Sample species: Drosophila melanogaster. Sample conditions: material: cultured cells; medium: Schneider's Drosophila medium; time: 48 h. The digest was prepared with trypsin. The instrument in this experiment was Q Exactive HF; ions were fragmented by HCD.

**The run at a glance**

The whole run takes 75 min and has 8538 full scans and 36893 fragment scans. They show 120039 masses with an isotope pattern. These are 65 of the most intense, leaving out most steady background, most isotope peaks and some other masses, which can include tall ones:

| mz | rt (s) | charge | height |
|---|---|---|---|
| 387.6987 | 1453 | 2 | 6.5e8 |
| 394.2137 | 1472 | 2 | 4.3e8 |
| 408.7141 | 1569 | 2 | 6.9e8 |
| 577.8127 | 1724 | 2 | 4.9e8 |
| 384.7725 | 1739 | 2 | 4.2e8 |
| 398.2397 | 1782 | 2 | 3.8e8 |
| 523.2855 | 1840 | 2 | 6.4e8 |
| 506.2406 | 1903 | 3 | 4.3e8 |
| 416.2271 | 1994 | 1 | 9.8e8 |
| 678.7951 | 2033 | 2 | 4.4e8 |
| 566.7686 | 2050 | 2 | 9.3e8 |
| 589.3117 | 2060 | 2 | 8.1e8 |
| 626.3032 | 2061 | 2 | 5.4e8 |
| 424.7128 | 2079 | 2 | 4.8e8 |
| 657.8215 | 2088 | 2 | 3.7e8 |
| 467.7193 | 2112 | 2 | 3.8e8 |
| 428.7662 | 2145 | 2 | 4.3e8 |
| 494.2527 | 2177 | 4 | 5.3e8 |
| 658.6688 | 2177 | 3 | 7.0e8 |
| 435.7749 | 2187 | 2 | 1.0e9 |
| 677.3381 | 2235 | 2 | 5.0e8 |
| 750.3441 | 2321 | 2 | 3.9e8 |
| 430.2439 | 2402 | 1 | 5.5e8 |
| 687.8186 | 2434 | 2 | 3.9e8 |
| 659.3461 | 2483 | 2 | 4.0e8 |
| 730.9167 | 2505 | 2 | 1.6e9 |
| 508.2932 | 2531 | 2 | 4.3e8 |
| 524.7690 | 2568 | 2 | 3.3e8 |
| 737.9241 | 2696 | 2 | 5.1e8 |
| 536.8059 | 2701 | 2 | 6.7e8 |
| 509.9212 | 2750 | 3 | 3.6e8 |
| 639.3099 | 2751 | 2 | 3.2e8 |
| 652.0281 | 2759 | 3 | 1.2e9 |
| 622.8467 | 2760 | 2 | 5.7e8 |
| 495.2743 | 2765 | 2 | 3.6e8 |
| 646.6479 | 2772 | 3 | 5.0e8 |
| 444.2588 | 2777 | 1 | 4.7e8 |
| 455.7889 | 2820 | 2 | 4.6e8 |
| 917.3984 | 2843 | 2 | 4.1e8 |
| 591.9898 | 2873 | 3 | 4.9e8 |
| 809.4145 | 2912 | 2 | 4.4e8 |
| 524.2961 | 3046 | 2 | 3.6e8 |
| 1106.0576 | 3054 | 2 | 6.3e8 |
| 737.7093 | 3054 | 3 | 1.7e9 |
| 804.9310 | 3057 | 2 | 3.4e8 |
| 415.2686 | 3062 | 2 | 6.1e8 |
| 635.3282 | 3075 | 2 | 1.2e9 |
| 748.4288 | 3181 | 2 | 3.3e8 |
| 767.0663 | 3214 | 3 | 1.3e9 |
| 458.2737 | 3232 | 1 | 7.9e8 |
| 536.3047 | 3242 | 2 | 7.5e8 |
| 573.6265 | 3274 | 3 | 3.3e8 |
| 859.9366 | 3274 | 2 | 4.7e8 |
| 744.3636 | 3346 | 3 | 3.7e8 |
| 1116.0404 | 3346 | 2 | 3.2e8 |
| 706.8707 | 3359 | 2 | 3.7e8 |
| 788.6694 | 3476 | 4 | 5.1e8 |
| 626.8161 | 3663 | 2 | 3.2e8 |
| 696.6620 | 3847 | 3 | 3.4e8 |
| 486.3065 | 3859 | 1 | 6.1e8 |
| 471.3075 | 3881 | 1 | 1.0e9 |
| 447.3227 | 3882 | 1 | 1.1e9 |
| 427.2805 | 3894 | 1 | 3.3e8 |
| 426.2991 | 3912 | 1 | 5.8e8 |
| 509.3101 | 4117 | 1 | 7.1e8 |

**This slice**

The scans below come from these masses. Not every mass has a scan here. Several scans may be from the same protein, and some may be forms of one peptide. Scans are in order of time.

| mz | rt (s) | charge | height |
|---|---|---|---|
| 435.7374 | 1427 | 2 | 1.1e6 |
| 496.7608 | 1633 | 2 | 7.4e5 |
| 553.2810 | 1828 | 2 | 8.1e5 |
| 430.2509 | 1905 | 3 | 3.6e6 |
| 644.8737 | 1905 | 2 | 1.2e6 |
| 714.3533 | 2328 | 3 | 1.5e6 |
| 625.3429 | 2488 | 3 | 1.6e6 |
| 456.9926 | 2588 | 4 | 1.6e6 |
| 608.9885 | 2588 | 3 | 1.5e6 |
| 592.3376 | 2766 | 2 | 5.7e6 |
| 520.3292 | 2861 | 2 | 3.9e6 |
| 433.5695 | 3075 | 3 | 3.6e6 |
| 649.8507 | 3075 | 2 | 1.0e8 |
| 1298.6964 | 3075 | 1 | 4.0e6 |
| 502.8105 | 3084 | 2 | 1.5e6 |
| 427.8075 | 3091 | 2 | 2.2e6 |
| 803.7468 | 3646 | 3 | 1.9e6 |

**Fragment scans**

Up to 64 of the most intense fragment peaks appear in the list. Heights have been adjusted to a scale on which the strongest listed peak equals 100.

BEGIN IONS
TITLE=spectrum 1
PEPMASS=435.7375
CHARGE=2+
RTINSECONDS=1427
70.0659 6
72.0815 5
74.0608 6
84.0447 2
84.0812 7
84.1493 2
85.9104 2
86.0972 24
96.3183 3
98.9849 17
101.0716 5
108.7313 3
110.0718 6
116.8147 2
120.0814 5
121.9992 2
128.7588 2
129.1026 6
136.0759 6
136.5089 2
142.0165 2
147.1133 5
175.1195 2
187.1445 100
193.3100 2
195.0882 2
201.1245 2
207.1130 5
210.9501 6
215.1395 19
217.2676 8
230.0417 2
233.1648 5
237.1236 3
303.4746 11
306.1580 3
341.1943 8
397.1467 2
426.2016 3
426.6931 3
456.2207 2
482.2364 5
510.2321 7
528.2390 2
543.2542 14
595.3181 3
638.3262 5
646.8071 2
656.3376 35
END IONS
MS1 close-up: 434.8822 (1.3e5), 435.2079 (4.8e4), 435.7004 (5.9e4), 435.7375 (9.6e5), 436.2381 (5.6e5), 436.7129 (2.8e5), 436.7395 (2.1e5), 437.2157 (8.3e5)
Candidate: TILSDGHK
Confidence: very high
Alternative assignments: none in contention
Source protein: Probable cytosolic iron-sulfur protein assembly protein Ciao1 (Ciao1, Q7K1Y4)
Explained peaks:
* 147.1133 = y1 +K
* 341.1943 = y3 +GH
* 456.2207 = y4 +D
* 543.2542 = y5 +S
* 656.3376 = y6 +L
* 215.1395 = b2 +TI
* 129.1026 = y1-H2O
* 638.3262 = y6-H2O
* 74.0608 = a1
* 187.1445 = a2
* 195.0882 = int GH
* 201.1245 = int LS
* 397.1467 = int SDGH
* 84.0812 = K-NH3 immonium
* 86.0972 = L/I immonium
* 110.0718 = H immonium

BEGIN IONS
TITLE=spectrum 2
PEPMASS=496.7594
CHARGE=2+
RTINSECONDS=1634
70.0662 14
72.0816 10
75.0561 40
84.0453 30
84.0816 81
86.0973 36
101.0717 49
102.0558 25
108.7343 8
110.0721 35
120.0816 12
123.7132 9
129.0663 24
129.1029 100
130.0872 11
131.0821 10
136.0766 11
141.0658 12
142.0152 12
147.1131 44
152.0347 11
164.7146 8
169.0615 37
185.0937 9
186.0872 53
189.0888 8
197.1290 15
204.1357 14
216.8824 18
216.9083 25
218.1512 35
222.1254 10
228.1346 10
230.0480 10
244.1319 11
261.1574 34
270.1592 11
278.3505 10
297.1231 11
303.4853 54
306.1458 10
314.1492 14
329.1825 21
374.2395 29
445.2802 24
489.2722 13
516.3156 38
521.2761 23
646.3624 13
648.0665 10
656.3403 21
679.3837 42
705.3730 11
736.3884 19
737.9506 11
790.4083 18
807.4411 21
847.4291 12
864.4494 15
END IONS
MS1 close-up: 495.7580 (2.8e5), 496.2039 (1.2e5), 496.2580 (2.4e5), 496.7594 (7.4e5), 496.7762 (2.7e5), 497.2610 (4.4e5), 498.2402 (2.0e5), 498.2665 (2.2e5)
Candidate: GQQYAALNK
Confidence: high
Alternative assignments: none in contention
Source protein: AT21115p (GstD9-RA, E4NKK7)
Explained peaks:
* 147.1131 = y1 +K
* 261.1574 = y2 +N
* 374.2395 = y3 +L
* 445.2802 = y4 +A
* 516.3156 = y5 +A
* 679.3837 = y6 +Y
* 807.4411 = y7 +Q
* 186.0872 = b2 +GQ
* 314.1492 = b3 +Q
* 129.1029 = y1-H2O
* 130.0872 = y1-NH3
* 244.1319 = y2-NH3
* 790.4083 = y7-NH3
* 169.0615 = b2-NH3
* 297.1231 = b3-NH3
* 306.1458 = int YAA
* 84.0453 = Q-NH3 immonium
* 84.0816 = K-NH3 immonium
* 86.0973 = L/I immonium
* 101.0717 = Q immonium
* 136.0766 = Y immonium

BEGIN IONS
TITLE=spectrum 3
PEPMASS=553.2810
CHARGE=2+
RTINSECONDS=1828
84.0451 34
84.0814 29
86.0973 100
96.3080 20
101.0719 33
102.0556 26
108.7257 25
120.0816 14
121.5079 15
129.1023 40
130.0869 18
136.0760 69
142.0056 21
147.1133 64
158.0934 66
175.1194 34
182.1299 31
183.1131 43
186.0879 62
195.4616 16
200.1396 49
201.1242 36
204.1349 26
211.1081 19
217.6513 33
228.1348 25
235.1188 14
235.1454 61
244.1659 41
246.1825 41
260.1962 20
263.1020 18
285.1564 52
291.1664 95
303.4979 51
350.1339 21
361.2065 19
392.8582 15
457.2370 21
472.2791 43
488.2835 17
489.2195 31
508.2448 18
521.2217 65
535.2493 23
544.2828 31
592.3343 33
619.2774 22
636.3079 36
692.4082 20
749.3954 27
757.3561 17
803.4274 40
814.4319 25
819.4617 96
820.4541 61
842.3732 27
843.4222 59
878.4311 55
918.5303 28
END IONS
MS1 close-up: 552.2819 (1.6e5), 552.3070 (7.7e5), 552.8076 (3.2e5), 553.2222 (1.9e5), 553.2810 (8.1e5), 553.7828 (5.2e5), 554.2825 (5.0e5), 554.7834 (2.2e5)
Candidate: QVEIQM(ox)DVK
Confidence: very high
Alternative assignments: none in contention
Source protein: Probable ribosome biogenesis protein RLP24 (RpL24-like, Q9VGN9)
Explained peaks:
* 147.1133 = y1 +K
* 246.1825 = y2 +V
* 361.2065 = y3 +D
* 508.2448 = y4 +M(ox)
* 636.3079 = y5 +Q
* 749.3954 = y6 +I
* 878.4311 = y7 +E
* 228.1348 = b2 +QV
* 129.1023 = y1-H2O
* 130.0869 = y1-NH3
* 619.2774 = y5-NH3
* 814.4319 = y7-CH4SO
* 211.1081 = b2-NH3
* 842.3732 = b7-H2O
* 101.0719 = a1
* 200.1396 = a2
* 544.2828 = p-H2O²⁺
* 84.0451 = E-H2O immonium
* 84.0814 = K-NH3 immonium
* 86.0973 = L/I immonium
* 102.0556 = E immonium
Another precursor seems to contribute: NAVGAVSSATVK (2+), giving b2 186.0879, b3 285.1564, y6 592.3343, y9 819.4617, y10 918.5303

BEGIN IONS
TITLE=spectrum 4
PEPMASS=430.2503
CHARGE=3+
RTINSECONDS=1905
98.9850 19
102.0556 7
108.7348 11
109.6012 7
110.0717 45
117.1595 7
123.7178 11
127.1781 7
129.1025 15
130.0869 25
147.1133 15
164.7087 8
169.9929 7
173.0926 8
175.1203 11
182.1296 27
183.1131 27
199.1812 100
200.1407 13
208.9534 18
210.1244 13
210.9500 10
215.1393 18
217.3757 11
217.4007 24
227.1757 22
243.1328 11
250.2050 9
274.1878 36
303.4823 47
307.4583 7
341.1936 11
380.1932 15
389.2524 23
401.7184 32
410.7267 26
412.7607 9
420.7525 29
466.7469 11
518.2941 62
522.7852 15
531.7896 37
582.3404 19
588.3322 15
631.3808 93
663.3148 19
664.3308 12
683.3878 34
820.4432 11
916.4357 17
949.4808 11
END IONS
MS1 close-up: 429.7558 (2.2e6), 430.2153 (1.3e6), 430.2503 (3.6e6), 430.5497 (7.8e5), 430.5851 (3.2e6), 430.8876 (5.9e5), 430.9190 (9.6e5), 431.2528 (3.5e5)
Candidate: LILEHTLQGHK
Confidence: very high
Alternative assignments: none in contention
Source protein: Probable cytosolic iron-sulfur protein assembly protein Ciao1 (Ciao1, Q7K1Y4)
Explained peaks:
* 147.1133 = y1 +K
* 341.1936 = y3 +GH
* 582.3404 = y5 +LQ
* 683.3878 = y6 +T
* 820.4432 = y7 +H
* 410.7267 = y7²⁺
* 949.4808 = y8 +E
* 531.7896 = y9²⁺ +L
* 588.3322 = y10²⁺ +I
* 227.1757 = b2 +LI
* 129.1025 = y1-H2O
* 130.0869 = y1-NH3
* 401.7184 = y7-H2O²⁺
* 522.7852 = y9-H2O²⁺
* 199.1812 = a2
* 380.1932 = int LEH
* 102.0556 = E immonium
* 110.0717 = H immonium

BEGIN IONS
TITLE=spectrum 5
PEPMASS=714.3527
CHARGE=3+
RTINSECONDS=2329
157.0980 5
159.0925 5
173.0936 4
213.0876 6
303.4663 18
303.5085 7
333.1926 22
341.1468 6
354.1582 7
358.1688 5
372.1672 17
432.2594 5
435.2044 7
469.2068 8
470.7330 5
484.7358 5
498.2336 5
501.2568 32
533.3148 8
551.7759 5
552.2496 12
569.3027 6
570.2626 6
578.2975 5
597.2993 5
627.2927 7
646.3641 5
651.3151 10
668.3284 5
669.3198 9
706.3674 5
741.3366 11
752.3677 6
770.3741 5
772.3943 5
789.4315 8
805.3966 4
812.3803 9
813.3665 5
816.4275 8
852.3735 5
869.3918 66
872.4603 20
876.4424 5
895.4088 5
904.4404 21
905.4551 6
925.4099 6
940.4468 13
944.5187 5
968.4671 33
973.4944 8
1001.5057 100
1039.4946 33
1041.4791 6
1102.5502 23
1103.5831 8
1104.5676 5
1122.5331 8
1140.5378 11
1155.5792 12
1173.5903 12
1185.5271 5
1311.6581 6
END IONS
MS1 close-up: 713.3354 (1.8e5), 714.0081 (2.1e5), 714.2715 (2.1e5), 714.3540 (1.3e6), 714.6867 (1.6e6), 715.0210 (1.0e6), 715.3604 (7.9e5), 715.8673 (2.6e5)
Candidate: AYHPGNTAGVATPDQQTVWK
Confidence: very high
Alternative assignments: none in contention
Source protein: Probable cytosolic iron-sulfur protein assembly protein Ciao1 (Ciao1, Q7K1Y4)
Explained peaks:
* 333.1926 = y2 +WK
* 432.2594 = y3 +V
* 533.3148 = y4 +T
* 789.4315 = y6 +QQ
* 904.4404 = y7 +D
* 1001.5057 = y8 +P
* 501.2568 = y8²⁺
* 1102.5502 = y9 +T
* 551.7759 = y9²⁺
* 1173.5903 = y10 +A
* 372.1672 = b3 +AYH
* 741.3366 = b7
* 812.3803 = b8 +A
* 869.3918 = b9 +G
* 435.2044 = b9²⁺
* 968.4671 = b10 +V
* 484.7358 = b10²⁺
* 1039.4946 = b11 +A
* 1140.5378 = b12 +T
* 772.3943 = y6-NH3
* 1155.5792 = y10-H2O
* 578.2975 = y10-H2O²⁺
* 1311.6581 = y12-H2O
* 876.4424 = y17-H2O²⁺
* 354.1582 = b3-H2O
* 852.3735 = b9-NH3
* 1122.5331 = b12-H2O
* 157.0980 = int GV
* 173.0936 = int TA
* 213.0876 = int PD
* 341.1468 = int PDQ
* 469.2068 = int PDQQ
* 498.2336 = int PGNTAG
* 669.3198 = int PDQQTV
* 159.0925 = W immonium

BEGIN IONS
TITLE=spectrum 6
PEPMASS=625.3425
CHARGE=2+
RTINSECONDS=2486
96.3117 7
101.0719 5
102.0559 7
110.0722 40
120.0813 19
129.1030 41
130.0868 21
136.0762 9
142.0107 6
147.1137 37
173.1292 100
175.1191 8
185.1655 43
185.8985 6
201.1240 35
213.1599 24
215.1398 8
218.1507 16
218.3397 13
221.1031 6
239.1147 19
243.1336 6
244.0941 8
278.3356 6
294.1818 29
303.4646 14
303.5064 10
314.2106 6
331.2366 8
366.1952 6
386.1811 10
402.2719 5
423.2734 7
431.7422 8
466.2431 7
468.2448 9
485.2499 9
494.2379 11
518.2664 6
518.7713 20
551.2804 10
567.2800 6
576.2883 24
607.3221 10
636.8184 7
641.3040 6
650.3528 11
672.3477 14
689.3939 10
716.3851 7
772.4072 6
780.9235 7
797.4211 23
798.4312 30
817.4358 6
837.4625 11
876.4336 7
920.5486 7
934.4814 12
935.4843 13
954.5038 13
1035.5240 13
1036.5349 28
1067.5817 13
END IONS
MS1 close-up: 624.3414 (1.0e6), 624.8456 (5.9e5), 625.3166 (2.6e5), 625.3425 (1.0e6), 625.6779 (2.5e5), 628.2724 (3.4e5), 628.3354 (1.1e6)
Candidate: none found
Some peaks fit a peptide that may have been co-isolated: LVTHFVQEFK (2+), giving y1 147.1137, b2 213.1599, y2 294.1818, y4 551.2804, y5 650.3528, y6 797.4211, y7 934.4814, b8 954.5038, y8 1035.5240

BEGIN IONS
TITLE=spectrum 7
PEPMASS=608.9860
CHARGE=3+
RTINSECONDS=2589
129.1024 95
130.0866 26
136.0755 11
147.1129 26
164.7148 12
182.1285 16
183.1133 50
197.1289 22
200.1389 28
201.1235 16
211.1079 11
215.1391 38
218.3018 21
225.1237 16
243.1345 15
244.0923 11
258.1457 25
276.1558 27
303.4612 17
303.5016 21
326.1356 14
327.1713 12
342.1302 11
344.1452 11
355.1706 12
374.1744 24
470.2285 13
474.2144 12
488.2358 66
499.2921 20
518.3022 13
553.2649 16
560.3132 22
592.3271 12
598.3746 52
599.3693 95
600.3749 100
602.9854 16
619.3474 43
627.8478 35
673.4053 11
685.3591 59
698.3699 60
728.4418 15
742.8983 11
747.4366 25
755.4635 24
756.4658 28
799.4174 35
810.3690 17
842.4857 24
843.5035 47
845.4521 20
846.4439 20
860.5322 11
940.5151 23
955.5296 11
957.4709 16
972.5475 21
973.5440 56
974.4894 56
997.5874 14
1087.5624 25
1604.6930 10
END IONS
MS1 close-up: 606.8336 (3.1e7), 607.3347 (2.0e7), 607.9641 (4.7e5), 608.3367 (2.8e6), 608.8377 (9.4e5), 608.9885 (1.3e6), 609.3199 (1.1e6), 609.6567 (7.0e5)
Candidate: QVDLDAGEHLKPEFVK
Confidence: very high
Alternative assignments: none in contention
Source protein: AT21115p (GstD9-RA, E4NKK7)
Explained peaks:
* 147.1129 = y1 +K
* 197.1289 = y3²⁺ +FV
* 619.3474 = y5 +PE
* 747.4366 = y6 +K
* 860.5322 = y7 +L
* 997.5874 = y8 +H
* 499.2921 = y8²⁺
* 592.3271 = y10²⁺ +GE
* 627.8478 = y11²⁺ +A
* 685.3591 = y12²⁺ +D
* 799.4174 = y14²⁺ +DL
* 129.1024 = y1-H2O
* 130.0866 = y1-NH3
* 843.5035 = y7-NH3
* 211.1079 = b2-NH3
* 326.1356 = b3-NH3
* 553.2649 = b5-H2O
* 810.3690 = b8-H2O
* 474.2144 = b9-H2O²⁺
* 200.1389 = a2
* 602.9854 = p-H2O³⁺
* 244.0923 = int DAG
* 344.1452 = int DLD
* 374.1744 = int PEF
Another precursor seems to contribute: KIEFPLPDEK (2+), giving y2 276.1558, y4 488.2358, b4 518.3022, y6 698.3699, b8 940.5151, y8 974.4894, y9 1087.5624

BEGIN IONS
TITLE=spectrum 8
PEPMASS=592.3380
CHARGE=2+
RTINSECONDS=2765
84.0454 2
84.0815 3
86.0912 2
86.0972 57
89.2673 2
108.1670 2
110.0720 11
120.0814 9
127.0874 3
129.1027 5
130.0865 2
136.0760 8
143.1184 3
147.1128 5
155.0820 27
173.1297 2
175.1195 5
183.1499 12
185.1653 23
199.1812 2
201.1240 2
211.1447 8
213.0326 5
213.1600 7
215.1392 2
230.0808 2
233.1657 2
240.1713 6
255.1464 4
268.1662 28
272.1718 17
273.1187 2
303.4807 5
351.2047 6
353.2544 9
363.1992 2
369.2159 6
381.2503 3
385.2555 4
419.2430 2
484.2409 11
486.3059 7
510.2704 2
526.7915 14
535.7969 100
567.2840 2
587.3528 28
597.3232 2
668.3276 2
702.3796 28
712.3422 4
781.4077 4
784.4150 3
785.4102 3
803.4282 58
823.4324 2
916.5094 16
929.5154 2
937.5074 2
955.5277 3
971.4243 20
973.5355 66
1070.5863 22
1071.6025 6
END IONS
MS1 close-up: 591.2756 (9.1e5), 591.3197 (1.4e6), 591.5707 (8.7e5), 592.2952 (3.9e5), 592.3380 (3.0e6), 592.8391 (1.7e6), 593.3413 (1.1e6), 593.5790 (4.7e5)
Candidate: IPGLTDTTIPR
Confidence: very high
Alternative assignments: none in contention
Source protein: Small ribosomal subunit protein eS6 (RpS6, P29327)
Explained peaks:
* 175.1195 = y1 +R
* 272.1718 = y2 +P
* 385.2555 = y3 +I
* 486.3059 = y4 +T
* 587.3528 = y5 +T
* 702.3796 = y6 +D
* 803.4282 = y7 +T
* 916.5094 = y8 +L
* 973.5355 = y9 +G
* 1070.5863 = y10 +P
* 535.7969 = y10²⁺
* 211.1447 = b2 +IP
* 268.1662 = b3 +G
* 381.2503 = b4 +L
* 597.3232 = b6 +TD
* 255.1464 = y2-NH3
* 785.4102 = y7-H2O
* 955.5277 = y9-H2O
* 526.7915 = y10-H2O²⁺
* 781.4077 = b8-H2O
* 183.1499 = a2
* 240.1713 = a3
* 353.2544 = a4
* 127.0874 = int PG-CO
* 155.0820 = int PG
* 215.1392 = int LT
* 369.2159 = int PGLT
* 484.2409 = int PGLTD
* 86.0972 = L/I immonium

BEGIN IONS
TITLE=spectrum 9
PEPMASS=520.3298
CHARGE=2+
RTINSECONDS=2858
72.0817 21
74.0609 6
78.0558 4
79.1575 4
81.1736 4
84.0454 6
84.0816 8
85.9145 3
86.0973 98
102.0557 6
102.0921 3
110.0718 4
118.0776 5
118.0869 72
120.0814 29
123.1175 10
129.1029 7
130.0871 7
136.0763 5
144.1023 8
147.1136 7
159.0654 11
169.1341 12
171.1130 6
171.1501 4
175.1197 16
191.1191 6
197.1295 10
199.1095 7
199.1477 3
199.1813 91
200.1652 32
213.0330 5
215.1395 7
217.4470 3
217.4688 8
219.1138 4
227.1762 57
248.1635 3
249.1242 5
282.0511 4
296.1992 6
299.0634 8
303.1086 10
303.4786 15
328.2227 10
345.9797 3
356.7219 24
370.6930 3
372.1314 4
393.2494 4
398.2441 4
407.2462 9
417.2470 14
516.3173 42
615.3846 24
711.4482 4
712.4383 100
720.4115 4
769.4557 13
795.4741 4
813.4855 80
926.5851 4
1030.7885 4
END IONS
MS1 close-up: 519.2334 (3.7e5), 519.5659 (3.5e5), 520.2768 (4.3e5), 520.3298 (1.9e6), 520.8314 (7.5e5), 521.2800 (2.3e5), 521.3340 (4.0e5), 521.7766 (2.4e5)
Candidate: LITPVVLQ(deam)R
Confidence: very high
Alternative assignments: none in contention
Source protein: Small ribosomal subunit protein eS6 (RpS6, P29327)
Explained peaks:
* 175.1197 = y1 +R
* 417.2470 = y3 +LQ(deam)
* 516.3173 = y4 +V
* 615.3846 = y5 +V
* 712.4383 = y6 +P
* 356.7219 = y6²⁺
* 813.4855 = y7 +T
* 407.2462 = y7²⁺
* 227.1762 = b2 +LI
* 328.2227 = b3 +T
* 795.4741 = y7-H2O
* 398.2441 = y7-H2O²⁺
* 199.1813 = a2
* 169.1341 = int PV-CO
* 171.1130 = int TP-CO
* 197.1295 = int PV
* 199.1095 = int TP
* 215.1395 = int IT
* 296.1992 = int PVV
* 72.0817 = V immonium
* 74.0609 = T immonium
* 86.0973 = L/I immonium

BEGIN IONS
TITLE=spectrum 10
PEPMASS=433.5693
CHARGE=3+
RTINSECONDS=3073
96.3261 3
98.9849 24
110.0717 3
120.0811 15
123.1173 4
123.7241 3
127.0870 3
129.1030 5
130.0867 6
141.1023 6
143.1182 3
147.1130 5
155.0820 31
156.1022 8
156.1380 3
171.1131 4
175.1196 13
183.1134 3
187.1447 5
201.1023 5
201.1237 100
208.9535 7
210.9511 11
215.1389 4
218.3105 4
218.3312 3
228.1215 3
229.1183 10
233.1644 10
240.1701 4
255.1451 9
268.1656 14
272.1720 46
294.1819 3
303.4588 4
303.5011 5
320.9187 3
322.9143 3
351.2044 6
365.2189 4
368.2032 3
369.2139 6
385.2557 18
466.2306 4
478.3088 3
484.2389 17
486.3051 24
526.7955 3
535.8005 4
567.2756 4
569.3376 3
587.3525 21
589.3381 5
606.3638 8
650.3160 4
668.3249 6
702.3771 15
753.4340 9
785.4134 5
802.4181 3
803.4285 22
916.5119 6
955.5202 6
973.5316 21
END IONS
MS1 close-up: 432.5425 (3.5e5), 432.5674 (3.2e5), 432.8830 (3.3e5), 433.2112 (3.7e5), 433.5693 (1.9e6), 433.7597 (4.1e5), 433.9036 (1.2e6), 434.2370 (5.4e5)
Against scan 8, this peptide measures about 115.02 Da heavier. The peaks in common include that scan's y3, y4, y5, y6, y7, y8, y9 and y10²⁺.
Candidate: DIPGLTDTTIPR
Confidence: very high
Alternative assignments: none in contention
Source protein: Small ribosomal subunit protein eS6 (RpS6, P29327)
Explained peaks:
* 175.1196 = y1 +R
* 272.1720 = y2 +P
* 385.2557 = y3 +I
* 486.3051 = y4 +T
* 587.3525 = y5 +T
* 294.1819 = y5²⁺
* 702.3771 = y6 +D
* 803.4285 = y7 +T
* 916.5119 = y8 +L
* 973.5316 = y9 +G
* 535.8005 = y10²⁺ +P
* 229.1183 = b2 +DI
* 255.1451 = y2-NH3
* 569.3376 = y5-H2O
* 785.4134 = y7-H2O
* 955.5202 = y9-H2O
* 526.7955 = y10-H2O²⁺
* 201.1237 = a2
* 127.0870 = int PG-CO
* 143.1182 = int GL-CO
* 155.0820 = int PG
* 171.1131 = int GL
* 187.1447 = int LT-CO
* 215.1389 = int LT
* 268.1656 = int IPG
* 369.2139 = int PGLT
* 484.2389 = int PGLTD

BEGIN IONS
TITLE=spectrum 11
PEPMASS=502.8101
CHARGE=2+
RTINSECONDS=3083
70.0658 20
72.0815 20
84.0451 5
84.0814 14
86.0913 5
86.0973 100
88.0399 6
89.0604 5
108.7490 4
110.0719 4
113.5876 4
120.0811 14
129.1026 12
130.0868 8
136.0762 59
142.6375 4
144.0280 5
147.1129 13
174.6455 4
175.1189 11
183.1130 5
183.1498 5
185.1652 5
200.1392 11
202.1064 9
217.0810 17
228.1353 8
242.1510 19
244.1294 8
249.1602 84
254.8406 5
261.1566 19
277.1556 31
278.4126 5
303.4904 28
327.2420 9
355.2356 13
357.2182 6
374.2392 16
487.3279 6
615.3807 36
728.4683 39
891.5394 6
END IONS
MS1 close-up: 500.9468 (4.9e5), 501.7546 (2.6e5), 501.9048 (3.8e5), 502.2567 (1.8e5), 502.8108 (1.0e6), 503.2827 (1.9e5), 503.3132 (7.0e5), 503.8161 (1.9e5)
Candidate: LYLGAILNK
Confidence: very high
Alternative assignments: none in contention
Source protein: AT21115p (GstD9-RA, E4NKK7)
Explained peaks:
* 147.1129 = y1 +K
* 261.1566 = y2 +N
* 374.2392 = y3 +L
* 487.3279 = y4 +I
* 615.3807 = y6 +GA
* 728.4683 = y7 +L
* 891.5394 = y8 +Y
* 277.1556 = b2 +LY
* 129.1026 = y1-H2O
* 130.0868 = y1-NH3
* 244.1294 = y2-NH3
* 357.2182 = y3-NH3
* 249.1602 = a2
* 200.1392 = int LN-CO
* 228.1353 = int LN
* 242.1510 = int LGA
* 355.2356 = int LGAI
* 84.0814 = K-NH3 immonium
* 86.0973 = L/I immonium
* 136.0762 = Y immonium

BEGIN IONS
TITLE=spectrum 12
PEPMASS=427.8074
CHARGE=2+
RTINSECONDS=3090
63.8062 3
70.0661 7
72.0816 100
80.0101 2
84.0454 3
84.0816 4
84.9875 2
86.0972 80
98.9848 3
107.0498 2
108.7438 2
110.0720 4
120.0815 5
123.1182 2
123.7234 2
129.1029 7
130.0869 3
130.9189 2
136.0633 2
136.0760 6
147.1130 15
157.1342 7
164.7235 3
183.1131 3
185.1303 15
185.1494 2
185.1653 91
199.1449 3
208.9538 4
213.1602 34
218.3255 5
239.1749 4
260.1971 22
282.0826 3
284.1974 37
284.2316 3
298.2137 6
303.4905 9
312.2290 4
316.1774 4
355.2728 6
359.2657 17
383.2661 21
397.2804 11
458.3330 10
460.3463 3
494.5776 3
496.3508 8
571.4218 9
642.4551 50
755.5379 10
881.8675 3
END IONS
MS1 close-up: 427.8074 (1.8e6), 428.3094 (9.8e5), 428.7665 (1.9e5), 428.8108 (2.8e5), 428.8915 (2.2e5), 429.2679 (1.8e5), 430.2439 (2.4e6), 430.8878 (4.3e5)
Candidate: VLALVVLK
Confidence: very high
Alternative assignments: none in contention
Source protein: Small ribosomal subunit protein eS6 (RpS6, P29327)
Explained peaks:
* 147.1130 = y1 +K
* 260.1971 = y2 +L
* 359.2657 = y3 +V
* 458.3330 = y4 +V
* 571.4218 = y5 +L
* 642.4551 = y6 +A
* 755.5379 = y7 +L
* 213.1602 = b2 +VL
* 284.1974 = b3 +A
* 397.2804 = b4 +L
* 496.3508 = b5 +V
* 129.1029 = y1-H2O
* 130.0869 = y1-NH3
* 185.1653 = a2
* 157.1342 = int LA-CO
* 185.1303 = int LA
* 199.1449 = int VV
* 298.2137 = int LAL
* 312.2290 = int LVV
* 383.2661 = int ALVV
* 72.0816 = V immonium
* 84.0816 = K-NH3 immonium
* 86.0972 = L/I immonium

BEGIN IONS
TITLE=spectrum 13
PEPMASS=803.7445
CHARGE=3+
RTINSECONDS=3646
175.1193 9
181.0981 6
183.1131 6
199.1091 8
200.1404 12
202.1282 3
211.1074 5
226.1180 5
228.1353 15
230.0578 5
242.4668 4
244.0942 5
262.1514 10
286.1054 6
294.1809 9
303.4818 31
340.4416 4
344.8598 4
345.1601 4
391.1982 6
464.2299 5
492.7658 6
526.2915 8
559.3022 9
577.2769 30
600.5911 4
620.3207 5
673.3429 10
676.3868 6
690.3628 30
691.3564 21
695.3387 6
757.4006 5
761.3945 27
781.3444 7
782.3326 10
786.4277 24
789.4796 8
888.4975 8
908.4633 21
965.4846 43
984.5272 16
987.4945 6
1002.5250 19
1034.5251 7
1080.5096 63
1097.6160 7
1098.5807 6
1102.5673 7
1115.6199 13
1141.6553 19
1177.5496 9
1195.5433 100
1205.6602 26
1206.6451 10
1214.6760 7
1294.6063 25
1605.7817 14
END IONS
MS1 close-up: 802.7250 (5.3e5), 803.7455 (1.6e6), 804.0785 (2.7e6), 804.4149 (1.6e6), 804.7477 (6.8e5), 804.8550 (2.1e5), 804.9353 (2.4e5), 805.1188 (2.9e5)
Candidate: INPQHTIPTLVDDGFAIWESR
Confidence: very high
Alternative assignments: none in contention
Source protein: AT21115p (GstD9-RA, E4NKK7)
Explained peaks:
* 175.1193 = y1 +R
* 262.1514 = y2 +S
* 391.1982 = y3 +E
* 577.2769 = y4 +W
* 690.3628 = y5 +I
* 761.3945 = y6 +A
* 908.4633 = y7 +F
* 965.4846 = y8 +G
* 1080.5096 = y9 +D
* 1195.5433 = y10 +D
* 1294.6063 = y11 +V
* 1605.7817 = y14 +PTL
* 228.1353 = b2 +IN
* 691.3564 = b6
* 1002.5250 = b9 +IPT
* 1115.6199 = b10 +L
* 1214.6760 = b11 +V
* 1177.5496 = y10-H2O
* 695.3387 = y12-H2O²⁺
* 1034.5251 = y18-NH3²⁺
* 211.1074 = b2-NH3
* 673.3429 = b6-H2O
* 786.4277 = b7-H2O
* 984.5272 = b9-H2O
* 492.7658 = b9-H2O²⁺
* 1097.6160 = b10-H2O
* 1098.5807 = b10-NH3
* 200.1404 = a2
* 181.0981 = int PT-H2O
* 199.1091 = int PT
* 226.1180 = int PQ
* 526.2915 = int PTLVD

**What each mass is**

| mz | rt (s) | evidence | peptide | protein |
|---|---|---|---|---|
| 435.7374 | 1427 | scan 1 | TILSDGHK | Ciao1 |
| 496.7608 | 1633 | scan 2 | GQQYAALNK | GstD9-RA |
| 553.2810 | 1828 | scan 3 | QVEIQM(ox)DVK | RpL24-like |
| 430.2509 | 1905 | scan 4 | LILEHTLQGHK | Ciao1 |
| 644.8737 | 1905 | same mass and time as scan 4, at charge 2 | LILEHTLQGHK | Ciao1 |
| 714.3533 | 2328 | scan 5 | AYHPGNTAGVATPDQQTVWK | Ciao1 |
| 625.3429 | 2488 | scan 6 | unlabelled | - |
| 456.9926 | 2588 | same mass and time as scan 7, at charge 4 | QVDLDAGEHLKPEFVK | GstD9-RA |
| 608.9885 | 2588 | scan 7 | QVDLDAGEHLKPEFVK | GstD9-RA |
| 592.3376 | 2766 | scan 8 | IPGLTDTTIPR | RpS6 |
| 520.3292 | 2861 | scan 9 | LITPVVLQ(deam)R | RpS6 |
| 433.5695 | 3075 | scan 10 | DIPGLTDTTIPR | RpS6 |
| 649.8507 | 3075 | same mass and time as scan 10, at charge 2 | DIPGLTDTTIPR | RpS6 |
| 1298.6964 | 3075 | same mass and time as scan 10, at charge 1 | DIPGLTDTTIPR | RpS6 |
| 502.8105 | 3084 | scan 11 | LYLGAILNK | GstD9-RA |
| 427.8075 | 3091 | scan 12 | VLALVVLK | RpS6 |
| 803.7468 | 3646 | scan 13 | INPQHTIPTLVDDGFAIWESR | GstD9-RA |

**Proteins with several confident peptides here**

- Scans 1, 4 and 5: 3 peptides of Probable cytosolic iron-sulfur protein assembly protein Ciao1 (Ciao1, Q7K1Y4). These scans cover residues 4-14, 52-59 and 223-242 of its 335 residues.
- Scans 2, 7, 11 and 13: 4 peptides of AT21115p (GstD9-RA, E4NKK7). These scans cover residues 35-71, 150-158 and 213-221 of its 222 residues.
- Scans 8, 9, 10 and 12: 4 peptides of Small ribosomal subunit protein eS6 (RpS6, P29327). These scans cover residues 108-115, 120-131 and 180-188 of its 248 residues.